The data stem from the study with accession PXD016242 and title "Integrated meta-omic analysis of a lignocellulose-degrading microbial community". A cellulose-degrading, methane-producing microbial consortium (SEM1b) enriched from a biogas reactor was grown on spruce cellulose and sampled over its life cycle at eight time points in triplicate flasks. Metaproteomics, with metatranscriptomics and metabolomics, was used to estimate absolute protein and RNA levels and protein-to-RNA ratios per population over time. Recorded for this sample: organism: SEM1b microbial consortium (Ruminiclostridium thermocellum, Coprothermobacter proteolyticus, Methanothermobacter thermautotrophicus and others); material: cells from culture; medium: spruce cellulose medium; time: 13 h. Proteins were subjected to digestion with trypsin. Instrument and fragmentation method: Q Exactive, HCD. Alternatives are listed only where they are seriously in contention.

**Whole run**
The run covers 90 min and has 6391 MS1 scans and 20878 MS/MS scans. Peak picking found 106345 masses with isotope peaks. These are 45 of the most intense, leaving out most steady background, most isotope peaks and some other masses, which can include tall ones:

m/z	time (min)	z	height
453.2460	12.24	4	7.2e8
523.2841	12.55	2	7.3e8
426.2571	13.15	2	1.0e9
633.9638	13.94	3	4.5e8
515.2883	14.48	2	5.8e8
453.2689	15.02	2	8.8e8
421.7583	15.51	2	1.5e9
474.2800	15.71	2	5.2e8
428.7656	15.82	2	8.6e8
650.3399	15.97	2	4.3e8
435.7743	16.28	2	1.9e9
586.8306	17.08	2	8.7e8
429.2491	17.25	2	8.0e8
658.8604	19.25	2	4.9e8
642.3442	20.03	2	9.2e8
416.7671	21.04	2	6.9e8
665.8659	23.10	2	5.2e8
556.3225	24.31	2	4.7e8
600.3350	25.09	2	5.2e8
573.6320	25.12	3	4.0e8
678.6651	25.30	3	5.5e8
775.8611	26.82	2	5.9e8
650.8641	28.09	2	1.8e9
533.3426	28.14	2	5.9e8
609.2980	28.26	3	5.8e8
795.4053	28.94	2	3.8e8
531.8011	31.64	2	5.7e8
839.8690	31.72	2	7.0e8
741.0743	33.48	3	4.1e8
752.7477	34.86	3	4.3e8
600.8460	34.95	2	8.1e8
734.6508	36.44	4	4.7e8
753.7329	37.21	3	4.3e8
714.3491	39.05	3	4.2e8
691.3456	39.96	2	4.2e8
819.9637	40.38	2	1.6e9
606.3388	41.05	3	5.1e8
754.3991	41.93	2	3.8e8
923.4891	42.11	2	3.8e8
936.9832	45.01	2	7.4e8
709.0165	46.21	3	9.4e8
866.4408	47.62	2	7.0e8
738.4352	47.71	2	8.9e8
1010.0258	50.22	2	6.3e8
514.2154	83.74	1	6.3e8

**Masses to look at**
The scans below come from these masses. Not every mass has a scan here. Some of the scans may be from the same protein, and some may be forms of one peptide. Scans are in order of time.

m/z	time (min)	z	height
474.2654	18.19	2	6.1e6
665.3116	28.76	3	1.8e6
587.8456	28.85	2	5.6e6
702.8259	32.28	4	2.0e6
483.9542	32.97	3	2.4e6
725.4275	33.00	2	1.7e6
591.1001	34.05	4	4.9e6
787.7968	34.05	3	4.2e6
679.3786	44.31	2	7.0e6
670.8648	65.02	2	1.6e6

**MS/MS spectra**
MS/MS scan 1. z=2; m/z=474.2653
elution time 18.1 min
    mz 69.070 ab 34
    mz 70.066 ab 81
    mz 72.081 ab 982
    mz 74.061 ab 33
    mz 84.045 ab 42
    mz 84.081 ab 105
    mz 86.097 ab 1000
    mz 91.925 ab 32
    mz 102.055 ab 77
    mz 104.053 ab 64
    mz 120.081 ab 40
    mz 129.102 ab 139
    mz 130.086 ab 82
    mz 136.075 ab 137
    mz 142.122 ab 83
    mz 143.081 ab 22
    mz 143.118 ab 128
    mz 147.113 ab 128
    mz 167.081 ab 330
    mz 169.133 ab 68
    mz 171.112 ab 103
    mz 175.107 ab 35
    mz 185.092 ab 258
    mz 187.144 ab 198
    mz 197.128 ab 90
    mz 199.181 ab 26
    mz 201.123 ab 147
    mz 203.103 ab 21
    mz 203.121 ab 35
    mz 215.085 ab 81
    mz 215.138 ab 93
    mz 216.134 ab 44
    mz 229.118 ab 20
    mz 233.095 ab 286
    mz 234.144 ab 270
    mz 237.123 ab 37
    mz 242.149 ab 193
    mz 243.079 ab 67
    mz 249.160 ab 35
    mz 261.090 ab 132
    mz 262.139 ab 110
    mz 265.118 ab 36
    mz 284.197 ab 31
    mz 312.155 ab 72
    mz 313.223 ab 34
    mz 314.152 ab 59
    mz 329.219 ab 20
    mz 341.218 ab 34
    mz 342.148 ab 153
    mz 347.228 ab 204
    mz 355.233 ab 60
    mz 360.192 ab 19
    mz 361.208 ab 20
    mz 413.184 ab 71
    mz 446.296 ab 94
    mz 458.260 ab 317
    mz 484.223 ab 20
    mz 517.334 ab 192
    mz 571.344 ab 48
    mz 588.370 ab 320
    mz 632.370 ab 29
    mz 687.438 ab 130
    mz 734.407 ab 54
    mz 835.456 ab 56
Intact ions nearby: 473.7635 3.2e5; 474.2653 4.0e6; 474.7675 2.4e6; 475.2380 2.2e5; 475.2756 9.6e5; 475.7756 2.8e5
Fragment assignments: imm(L/I) 86.097; imm(V) 72.081; y6 588.370; a2 233.095; y2 234.144; y3 347.228; VAA internal 242.149; y5 517.334; b3-H2O 342.148; LS internal 201.123; y1-H2O 129.102; b2 261.090; y7 687.438; y1 147.113; VA-CO internal 143.118; imm(K-NH3) 84.081; VA internal 171.112; y4 446.296; y4-NH3++ 215.138; y1-NH3 130.086; a1 102.055; b4-H2O 413.184; b2-H2O 243.079; imm(M) 104.053; AAVL internal 355.233; y6-NH3 571.344; y2-H2O 216.134; imm(E-H2O) 84.045; VAAV internal 341.218; AVL internal 284.197; AA internal 143.081; b5-H2O 484.223; y3-H2O 329.219
Best candidate: EMVAAVLSK
How sure: very high
Protein: UDP-N-acetylmuramoyl-tripeptide--D-alanyl-D-alanine ligase (murF, A3DE30, Acetivibrio thermocellus)

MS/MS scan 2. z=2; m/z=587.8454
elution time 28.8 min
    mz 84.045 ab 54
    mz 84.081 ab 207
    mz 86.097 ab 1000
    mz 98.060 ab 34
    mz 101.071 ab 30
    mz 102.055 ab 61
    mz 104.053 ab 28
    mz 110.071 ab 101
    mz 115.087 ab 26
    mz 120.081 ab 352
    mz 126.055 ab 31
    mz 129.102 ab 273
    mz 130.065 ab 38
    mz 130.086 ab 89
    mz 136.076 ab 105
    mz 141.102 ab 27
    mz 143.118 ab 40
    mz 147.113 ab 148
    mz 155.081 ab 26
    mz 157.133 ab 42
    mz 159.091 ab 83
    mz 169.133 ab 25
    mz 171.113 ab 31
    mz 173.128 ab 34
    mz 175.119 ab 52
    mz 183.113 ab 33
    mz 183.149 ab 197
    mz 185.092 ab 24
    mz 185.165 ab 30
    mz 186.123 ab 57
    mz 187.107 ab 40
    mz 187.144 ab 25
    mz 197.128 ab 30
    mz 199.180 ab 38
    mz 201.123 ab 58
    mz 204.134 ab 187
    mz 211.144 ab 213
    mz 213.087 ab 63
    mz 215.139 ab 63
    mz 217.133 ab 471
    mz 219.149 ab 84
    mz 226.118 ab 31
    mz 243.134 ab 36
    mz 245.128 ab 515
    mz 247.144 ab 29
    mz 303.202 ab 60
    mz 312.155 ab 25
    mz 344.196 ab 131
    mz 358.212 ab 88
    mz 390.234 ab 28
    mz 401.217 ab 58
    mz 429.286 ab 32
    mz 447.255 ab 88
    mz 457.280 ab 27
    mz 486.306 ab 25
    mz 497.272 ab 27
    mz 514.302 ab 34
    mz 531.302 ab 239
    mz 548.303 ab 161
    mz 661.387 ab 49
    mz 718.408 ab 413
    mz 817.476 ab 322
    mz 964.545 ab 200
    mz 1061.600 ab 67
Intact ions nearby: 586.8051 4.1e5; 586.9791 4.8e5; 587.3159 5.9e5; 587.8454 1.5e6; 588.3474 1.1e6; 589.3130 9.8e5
Fragment assignments: imm(L/I) 86.097; PF internal 245.128; PF-CO internal 217.133; y8 718.408; imm(F) 120.081; y9 817.476; y1-H2O 129.102; y11++ 531.302; b2 211.144; imm(K-NH3) 84.081; y10 964.545; a2 183.149; y2 204.134; y6 548.303; y1 147.113; PFV internal 344.196; y1-NH3 130.086; b3 358.212; y5 447.255; FV-CO internal 219.149; y11 1061.600; IT internal 215.139; y3 303.202; PFVG internal 401.217; y2-H2O 186.123; y7 661.387; GI-CO internal 143.118; y2-NH3 187.107; b5 514.302; a4 429.286; GI internal 171.113; IT-H2O internal 197.128; FV internal 247.144; y4 390.234; b4 457.280; IT-CO internal 187.144; a5 486.306
Best candidate: IPFVGITGSVGK
How sure: very high
Protein: UDP-N-acetylmuramoyl-tripeptide--D-alanyl-D-alanine ligase (murF, A3DE30, Acetivibrio thermocellus)

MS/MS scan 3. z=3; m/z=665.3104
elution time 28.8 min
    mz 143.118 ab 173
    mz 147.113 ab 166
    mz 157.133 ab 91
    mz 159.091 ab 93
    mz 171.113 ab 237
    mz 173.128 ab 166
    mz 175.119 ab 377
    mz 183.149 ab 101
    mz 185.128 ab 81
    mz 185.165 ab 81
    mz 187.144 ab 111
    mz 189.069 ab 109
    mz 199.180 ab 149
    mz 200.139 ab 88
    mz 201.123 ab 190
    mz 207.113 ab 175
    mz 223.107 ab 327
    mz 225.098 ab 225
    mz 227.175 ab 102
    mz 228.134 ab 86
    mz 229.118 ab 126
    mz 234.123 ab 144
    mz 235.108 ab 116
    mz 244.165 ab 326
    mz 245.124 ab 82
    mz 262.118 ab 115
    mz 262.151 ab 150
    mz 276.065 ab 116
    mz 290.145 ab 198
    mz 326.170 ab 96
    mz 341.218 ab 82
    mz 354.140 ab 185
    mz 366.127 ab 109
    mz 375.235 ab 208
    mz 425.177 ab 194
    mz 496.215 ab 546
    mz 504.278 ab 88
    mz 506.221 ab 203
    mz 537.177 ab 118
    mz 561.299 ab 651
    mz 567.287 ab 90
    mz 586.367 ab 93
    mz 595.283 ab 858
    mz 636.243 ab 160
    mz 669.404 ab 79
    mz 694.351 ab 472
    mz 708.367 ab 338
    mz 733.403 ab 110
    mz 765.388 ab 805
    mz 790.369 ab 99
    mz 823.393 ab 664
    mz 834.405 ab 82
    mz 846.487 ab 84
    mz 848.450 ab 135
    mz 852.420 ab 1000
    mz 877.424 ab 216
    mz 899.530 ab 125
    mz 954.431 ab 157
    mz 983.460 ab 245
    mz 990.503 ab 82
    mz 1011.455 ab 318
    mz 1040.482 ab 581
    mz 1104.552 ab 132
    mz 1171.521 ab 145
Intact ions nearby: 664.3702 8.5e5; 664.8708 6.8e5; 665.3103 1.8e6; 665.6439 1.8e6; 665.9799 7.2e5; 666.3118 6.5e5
Fragment assignments: y8 852.420; b6 595.283; y7 765.388; b8 823.393; y5 561.299; y10 1040.482; b5 496.215; b7 694.351; y1 175.119; y6 708.367; b10 1011.455; y9 983.460; AV internal 171.113; b2 225.098; y3 375.235; b4 425.177; IS internal 201.123; b3 354.140; AV-CO internal 143.118; IS-CO internal 173.128; b9 954.431; y2 262.151; y11 1171.521; VE internal 229.118; GFG internal 262.118; MG internal 189.069; a6 567.287; y4 504.278; y8-H2O 834.405; y2-NH3 245.124; AAVV internal 341.218
Best candidate: SHEAAVVEMGMSGFGEISR
How sure: very high
Protein: UDP-N-acetylmuramoyl-tripeptide--D-alanyl-D-alanine ligase (murF, A3DE30, Acetivibrio thermocellus)

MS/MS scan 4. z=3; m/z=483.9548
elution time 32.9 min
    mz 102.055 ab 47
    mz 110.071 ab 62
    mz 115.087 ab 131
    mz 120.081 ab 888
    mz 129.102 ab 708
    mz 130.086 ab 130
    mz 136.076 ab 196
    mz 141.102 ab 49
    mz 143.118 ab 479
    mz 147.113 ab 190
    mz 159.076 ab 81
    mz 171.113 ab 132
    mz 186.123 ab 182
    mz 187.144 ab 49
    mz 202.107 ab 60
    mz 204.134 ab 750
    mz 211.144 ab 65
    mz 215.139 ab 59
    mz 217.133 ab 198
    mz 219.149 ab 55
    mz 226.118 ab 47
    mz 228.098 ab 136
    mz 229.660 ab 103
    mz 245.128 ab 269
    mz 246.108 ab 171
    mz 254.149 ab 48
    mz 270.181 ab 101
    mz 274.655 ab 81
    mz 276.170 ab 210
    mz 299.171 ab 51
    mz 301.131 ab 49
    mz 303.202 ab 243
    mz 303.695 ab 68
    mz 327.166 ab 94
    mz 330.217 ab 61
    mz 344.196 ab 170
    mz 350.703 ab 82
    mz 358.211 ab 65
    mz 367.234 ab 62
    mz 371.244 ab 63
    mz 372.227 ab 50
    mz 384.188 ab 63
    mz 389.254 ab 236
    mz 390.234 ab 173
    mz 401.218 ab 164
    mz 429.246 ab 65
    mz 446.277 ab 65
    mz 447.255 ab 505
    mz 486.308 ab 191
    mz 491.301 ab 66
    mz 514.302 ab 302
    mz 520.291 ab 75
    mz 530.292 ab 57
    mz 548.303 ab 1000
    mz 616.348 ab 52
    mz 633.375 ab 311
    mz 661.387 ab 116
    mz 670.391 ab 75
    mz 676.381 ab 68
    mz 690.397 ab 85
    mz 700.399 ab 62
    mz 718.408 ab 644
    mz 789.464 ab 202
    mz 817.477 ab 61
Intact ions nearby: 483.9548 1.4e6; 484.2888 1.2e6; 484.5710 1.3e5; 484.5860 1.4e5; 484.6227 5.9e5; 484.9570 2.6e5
Against scan 2, this peptide measures about 275.17 Da heavier. Shared peaks include scan 2's y2, y3, y4, y5, y6, y7, y8 and y9. Shifted by that mass: scan 2's b2 to 486.308 (b4 here), b3 to 633.375 (b5 here), b5 to 789.464 (b7 here).
Fragment assignments: y6 548.303; imm(F) 120.081; y2 204.134; y1-H2O 129.102; y8 718.408; y5 447.255; GI-CO internal 143.118; b5 633.375; PFVGI internal 514.302; PF internal 245.128; y3 303.202; b3 389.254; b2 276.170; b7 789.464; PF-CO internal 217.133; b4 486.308; y1 147.113; b3-H2O++ 186.123; y4 390.234; TGS internal 246.108; PFV internal 344.196; PFVG internal 401.218; TGS-H2O internal 228.098; GI internal 171.113; y1-NH3 130.086; y7 661.387; VGI internal 270.181; y8-H2O++ 350.703; TG internal 159.076; y6++ 274.655; b6-NH3++ 358.211; y5-H2O 429.246; IP internal 211.144; b3-H2O 371.244; y8-H2O 700.399; y9 817.477; IT internal 215.139; y6-H2O 530.292; b5-NH3 616.348; b3-NH3 372.227; IT-CO internal 187.144
Best candidate: FKIPFVGITGSVGK
How sure: very high
Protein: UDP-N-acetylmuramoyl-tripeptide--D-alanyl-D-alanine ligase (murF, A3DE30, Acetivibrio thermocellus)

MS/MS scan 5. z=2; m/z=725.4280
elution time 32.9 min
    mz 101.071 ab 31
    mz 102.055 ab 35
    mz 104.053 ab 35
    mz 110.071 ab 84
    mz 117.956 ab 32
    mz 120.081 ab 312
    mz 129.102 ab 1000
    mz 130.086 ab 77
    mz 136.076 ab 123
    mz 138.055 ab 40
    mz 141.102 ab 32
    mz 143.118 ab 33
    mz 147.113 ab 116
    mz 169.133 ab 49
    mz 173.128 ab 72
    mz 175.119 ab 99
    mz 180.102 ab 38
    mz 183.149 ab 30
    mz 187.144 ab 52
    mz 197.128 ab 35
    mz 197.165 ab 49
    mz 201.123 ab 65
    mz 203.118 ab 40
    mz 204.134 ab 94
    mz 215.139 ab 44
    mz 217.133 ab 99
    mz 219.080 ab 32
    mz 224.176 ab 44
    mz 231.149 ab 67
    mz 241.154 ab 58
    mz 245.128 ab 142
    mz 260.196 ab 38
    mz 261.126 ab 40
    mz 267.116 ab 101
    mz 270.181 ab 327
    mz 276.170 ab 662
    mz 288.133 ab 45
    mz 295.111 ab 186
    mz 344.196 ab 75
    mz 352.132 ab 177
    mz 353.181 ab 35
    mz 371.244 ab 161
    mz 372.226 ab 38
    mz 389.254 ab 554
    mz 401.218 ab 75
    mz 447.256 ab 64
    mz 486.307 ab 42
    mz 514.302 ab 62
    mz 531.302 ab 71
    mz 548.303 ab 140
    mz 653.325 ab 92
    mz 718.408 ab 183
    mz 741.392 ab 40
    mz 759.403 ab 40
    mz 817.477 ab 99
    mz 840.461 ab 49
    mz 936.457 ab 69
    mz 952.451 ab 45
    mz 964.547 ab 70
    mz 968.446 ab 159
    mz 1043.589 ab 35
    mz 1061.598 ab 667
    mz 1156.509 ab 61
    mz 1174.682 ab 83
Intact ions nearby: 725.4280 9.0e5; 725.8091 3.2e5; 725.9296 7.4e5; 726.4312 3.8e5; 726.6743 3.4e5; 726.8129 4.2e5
Same neutral mass as scan 4, at another charge and at about the same time. The peaks in common include scan 4's b3, b4, y1, y2, y5, y6, y8 and y9.
Fragment assignments: y1-H2O 129.102; y11 1061.598; b2 276.170; b3 389.254; VGI internal 270.181; imm(F) 120.081; y8 718.408; b3-H2O 371.244; PF internal 245.128; y6 548.303; y1 147.113; y9 817.477; PF-CO internal 217.133; y2 204.134; y12 1174.682; y1-NH3 130.086; PFV internal 344.196; PFVG internal 401.218; y11++ 531.302; y10 964.547; y5 447.256; PFVGI internal 514.302; IT-CO internal 187.144; IT internal 215.139; b4 486.307; b3-NH3 372.226; b10-NH3 1043.589; IT-H2O internal 197.128
Best candidate: FKIPFVGITGSVGK
How sure: very high
Protein: UDP-N-acetylmuramoyl-tripeptide--D-alanyl-D-alanine ligase (murF, A3DE30, Acetivibrio thermocellus)

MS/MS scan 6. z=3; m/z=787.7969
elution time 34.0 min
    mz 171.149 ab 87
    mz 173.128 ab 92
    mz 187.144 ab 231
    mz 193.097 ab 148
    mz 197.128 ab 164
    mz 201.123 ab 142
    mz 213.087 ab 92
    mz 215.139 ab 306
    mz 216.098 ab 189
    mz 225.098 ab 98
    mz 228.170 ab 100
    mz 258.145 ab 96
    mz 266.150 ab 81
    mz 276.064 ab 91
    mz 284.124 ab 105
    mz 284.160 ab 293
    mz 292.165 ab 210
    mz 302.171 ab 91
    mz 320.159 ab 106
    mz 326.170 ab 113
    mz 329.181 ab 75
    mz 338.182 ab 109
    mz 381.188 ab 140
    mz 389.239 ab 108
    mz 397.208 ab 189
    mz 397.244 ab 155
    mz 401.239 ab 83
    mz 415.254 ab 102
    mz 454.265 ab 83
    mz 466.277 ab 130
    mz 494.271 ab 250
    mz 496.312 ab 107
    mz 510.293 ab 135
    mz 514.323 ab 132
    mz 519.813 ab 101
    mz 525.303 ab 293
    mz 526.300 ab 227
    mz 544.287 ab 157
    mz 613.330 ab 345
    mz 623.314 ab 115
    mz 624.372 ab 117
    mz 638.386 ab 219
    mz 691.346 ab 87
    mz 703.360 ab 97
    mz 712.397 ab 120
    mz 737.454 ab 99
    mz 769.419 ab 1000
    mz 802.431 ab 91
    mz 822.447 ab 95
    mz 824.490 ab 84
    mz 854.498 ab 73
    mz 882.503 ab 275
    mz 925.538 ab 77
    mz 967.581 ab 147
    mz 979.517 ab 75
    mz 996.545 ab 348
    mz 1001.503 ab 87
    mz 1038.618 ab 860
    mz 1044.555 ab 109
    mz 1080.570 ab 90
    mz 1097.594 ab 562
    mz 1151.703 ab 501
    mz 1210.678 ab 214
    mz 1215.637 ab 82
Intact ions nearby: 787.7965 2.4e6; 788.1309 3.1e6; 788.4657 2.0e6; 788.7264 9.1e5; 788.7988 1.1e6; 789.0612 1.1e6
Fragment assignments: y7 769.419; b10 1038.618; y10 1097.594; b11 1151.703; y9 996.545; y5 613.330; b2 215.139; b3-H2O 284.160; y8 882.503; a2 187.144; y4 526.300; y11 1210.678; TN internal 216.098; PDIA internal 397.208; b2-H2O 197.128; b4-H2O 397.244; b9 967.581; SI internal 201.123; GVSH internal 381.188; PDIAI internal 510.293; b5 514.323; y6 712.397; PDI internal 326.170; SHI internal 338.182; y3 389.239; b5-H2O 496.312; b4 415.254; b10++ 519.813; VK internal 228.170; SH internal 225.098; y2-H2O 258.145; PD internal 213.087; SI-CO internal 173.128; b3 302.171; y10-NH3 1080.570; TSIV internal 401.239; KPDI internal 454.265; ITN internal 329.181; y9-NH3 979.517; b8 854.498
Best candidate: LTSIVKPDIAIITNIGVSHIEK
How sure: very high
Protein: UDP-N-acetylmuramoyl-tripeptide--D-alanyl-D-alanine ligase (murF, A3DE30, Acetivibrio thermocellus)

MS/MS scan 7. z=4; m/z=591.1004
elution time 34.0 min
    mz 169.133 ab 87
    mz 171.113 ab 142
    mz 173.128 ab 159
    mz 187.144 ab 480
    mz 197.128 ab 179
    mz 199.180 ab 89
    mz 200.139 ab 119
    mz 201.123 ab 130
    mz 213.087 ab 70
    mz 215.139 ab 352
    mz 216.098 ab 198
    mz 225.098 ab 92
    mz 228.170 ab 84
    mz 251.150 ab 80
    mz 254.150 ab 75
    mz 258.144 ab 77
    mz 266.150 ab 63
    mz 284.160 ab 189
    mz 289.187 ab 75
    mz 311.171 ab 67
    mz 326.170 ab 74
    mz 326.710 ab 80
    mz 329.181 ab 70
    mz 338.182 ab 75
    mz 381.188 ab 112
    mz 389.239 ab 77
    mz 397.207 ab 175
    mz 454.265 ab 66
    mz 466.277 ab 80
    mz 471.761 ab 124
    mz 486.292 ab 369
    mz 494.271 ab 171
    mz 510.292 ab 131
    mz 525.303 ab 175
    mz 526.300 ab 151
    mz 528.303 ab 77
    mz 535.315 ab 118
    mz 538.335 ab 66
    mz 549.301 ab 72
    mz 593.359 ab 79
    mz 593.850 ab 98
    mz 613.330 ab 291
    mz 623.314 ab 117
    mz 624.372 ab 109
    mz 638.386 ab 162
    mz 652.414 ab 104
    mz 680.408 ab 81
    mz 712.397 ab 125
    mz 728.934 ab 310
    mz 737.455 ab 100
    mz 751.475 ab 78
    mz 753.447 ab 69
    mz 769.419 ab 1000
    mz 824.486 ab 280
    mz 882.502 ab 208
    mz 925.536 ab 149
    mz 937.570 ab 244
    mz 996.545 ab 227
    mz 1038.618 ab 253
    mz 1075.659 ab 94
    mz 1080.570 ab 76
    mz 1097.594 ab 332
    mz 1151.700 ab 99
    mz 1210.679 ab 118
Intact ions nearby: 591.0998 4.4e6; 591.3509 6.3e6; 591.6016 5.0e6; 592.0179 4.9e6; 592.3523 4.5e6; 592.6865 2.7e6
The same neutral mass as scan 6, at another charge and at about the same time. The peaks in common include that scan's y4, y5, y6, y7, y8, y9, y10 and y11.
Fragment assignments: y7 769.419; a2 187.144; b2 215.139; y10 1097.594; y5 613.330; b10 1038.618; y9 996.545; y8 882.502; TN internal 216.098; b3-H2O 284.160; b2-H2O 197.128; PDIA internal 397.207; SI-CO internal 173.128; y4 526.300; IG internal 171.113; PDIAI internal 510.292; SI internal 201.123; y6 712.397; y11 1210.679; GVSH internal 381.188; b11 1151.700; SH internal 225.098; VK internal 228.170; HI internal 251.150; y3 389.239; y2-H2O 258.144; y10-NH3 1080.570; SHI internal 338.182; PDI internal 326.170; y10++ 549.301; PD internal 213.087; ITN internal 329.181; ITN-H2O internal 311.171; KPDI internal 454.265
Best candidate: LTSIVKPDIAIITNIGVSHIEK
How sure: very high
Protein: UDP-N-acetylmuramoyl-tripeptide--D-alanyl-D-alanine ligase (murF, A3DE30, Acetivibrio thermocellus)

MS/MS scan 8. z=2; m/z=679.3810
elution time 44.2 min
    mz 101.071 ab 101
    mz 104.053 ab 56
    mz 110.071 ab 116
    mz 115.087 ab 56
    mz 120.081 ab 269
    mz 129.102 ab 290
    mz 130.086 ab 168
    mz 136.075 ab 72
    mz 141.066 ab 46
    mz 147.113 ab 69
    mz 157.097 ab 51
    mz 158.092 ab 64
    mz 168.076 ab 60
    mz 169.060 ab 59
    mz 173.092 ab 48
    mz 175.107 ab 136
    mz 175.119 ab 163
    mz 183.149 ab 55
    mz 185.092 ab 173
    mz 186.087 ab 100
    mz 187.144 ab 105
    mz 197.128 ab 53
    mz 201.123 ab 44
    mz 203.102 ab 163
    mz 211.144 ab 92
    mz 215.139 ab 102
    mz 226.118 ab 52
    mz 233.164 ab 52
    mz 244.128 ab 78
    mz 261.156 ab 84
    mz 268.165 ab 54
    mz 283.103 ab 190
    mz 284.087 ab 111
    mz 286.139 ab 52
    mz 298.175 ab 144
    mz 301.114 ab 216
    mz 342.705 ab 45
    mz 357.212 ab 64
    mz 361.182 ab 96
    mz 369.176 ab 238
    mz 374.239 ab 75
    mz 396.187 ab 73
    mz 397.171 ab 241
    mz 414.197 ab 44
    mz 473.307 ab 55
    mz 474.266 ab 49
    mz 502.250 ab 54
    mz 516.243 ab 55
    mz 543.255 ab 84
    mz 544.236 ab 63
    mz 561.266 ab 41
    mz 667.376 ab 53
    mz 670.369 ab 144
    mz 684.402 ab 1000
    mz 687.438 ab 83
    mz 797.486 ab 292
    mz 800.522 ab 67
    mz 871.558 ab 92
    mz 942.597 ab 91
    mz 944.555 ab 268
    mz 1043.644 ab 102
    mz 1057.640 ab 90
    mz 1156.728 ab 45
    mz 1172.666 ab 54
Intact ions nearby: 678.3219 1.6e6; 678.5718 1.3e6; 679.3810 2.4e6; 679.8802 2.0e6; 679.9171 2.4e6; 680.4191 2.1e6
Fragment assignments: y6 684.402; y7 797.486; imm(F) 120.081; y8 944.555; b4-NH3 397.171; b3 301.114; b3-H2O 283.103; y1 175.119; precursor-H2O++ 670.369; b3-NH3 284.087; a1 101.071; b2 186.087; y3 361.182; IP internal 211.144; y9 1057.640; b5-H2O 543.255; b4-H2O 396.187; a2 158.092; b5-NH3 544.236; b2-H2O 168.076; b2-NH3 169.060; IP-CO internal 183.149; y10 1172.666; y6-NH3 667.376; GDL internal 286.139; y4 474.266; y6++ 342.705; b4 414.197; b5 561.266
Best candidate: QGDLFIPLIGER
How sure: very high
Protein: UDP-N-acetylmuramoyl-tripeptide--D-alanyl-D-alanine ligase (murF, A3DE30, Acetivibrio thermocellus)

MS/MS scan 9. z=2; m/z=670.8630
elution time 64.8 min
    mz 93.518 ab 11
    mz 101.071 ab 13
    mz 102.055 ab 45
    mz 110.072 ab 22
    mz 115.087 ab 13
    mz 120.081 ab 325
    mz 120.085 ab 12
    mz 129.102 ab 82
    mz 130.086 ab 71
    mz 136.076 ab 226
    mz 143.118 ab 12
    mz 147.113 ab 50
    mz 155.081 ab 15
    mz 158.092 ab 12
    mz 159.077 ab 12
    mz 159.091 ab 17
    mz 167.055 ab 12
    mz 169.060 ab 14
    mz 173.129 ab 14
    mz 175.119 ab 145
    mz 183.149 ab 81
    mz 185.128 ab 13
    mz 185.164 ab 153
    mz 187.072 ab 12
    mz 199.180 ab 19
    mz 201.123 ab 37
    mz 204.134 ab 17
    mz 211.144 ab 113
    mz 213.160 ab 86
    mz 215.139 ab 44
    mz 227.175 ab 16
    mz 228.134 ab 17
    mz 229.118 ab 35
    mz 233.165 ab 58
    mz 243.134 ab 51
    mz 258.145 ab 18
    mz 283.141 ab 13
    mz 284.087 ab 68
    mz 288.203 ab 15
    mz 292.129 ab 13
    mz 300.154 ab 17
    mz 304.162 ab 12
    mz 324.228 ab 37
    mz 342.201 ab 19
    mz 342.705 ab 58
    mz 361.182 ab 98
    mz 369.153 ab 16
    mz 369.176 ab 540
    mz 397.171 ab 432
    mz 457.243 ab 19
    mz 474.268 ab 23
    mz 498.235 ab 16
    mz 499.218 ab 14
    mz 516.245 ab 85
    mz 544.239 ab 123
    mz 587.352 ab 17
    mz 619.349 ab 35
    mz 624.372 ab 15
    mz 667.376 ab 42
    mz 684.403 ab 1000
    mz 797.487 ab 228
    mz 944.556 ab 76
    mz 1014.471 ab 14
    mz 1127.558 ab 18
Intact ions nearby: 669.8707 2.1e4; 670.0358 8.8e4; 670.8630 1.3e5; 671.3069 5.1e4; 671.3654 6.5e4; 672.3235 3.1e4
Relative to scan 8, the neutral mass is about 17.04 Da lighter. Shared peaks include that scan's y1, y3, y4, y6, y6++, y7 and y8. Shifted by that mass: that scan's b4 to 397.171, b5 to 544.239.
Fragment assignments: y6 684.403; a4 369.176; b4 397.171; imm(F) 120.081; y7 797.487; y1 175.119; b5 544.239; IP internal 211.144; y3 361.182; a5 516.245; IP-CO internal 183.149; y8 944.556; b3 284.087; y6++ 342.705; imm(E) 102.055; y6-NH3 667.376; DL-CO internal 201.123; IPL internal 324.228; DL internal 229.118; y4 474.268; LI-CO internal 199.180; y4-NH3 457.243; IGE internal 300.154; y5 587.352; LI internal 227.175; b2 169.060; imm(Q) 101.071; y2 304.162; y1-NH3 158.092; GE internal 187.072; GE-CO internal 159.077
Best candidate: [-17.0265]-QGDLFIPLIGER
How sure: very high
Protein: UDP-N-acetylmuramoyl-tripeptide--D-alanyl-D-alanine ligase (murF, A3DE30, Acetivibrio thermocellus)

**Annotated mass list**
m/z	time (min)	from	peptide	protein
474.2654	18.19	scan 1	EMVAAVLSK	murF
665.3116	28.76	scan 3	SHEAAVVEMGMSGFGEISR	murF
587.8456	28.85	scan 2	IPFVGITGSVGK	murF
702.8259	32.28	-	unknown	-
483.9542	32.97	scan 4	FKIPFVGITGSVGK	murF
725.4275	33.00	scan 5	FKIPFVGITGSVGK	murF
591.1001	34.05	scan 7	LTSIVKPDIAIITNIGVSHIEK	murF
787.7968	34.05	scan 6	LTSIVKPDIAIITNIGVSHIEK	murF
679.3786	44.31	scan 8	QGDLFIPLIGER	murF
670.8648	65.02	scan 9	[-17.0265]-QGDLFIPLIGER	murF

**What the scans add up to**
- Scans 1, 2, 3, 4, 5, 6, 7, 8 and 9: 6 peptides of UDP-N-acetylmuramoyl-tripeptide--D-alanyl-D-alanine ligase (murF, A3DE30, Acetivibrio thermocellus). These scans cover residues 38-49, 102-115, 120-128 and 155-195 of its 457 residues.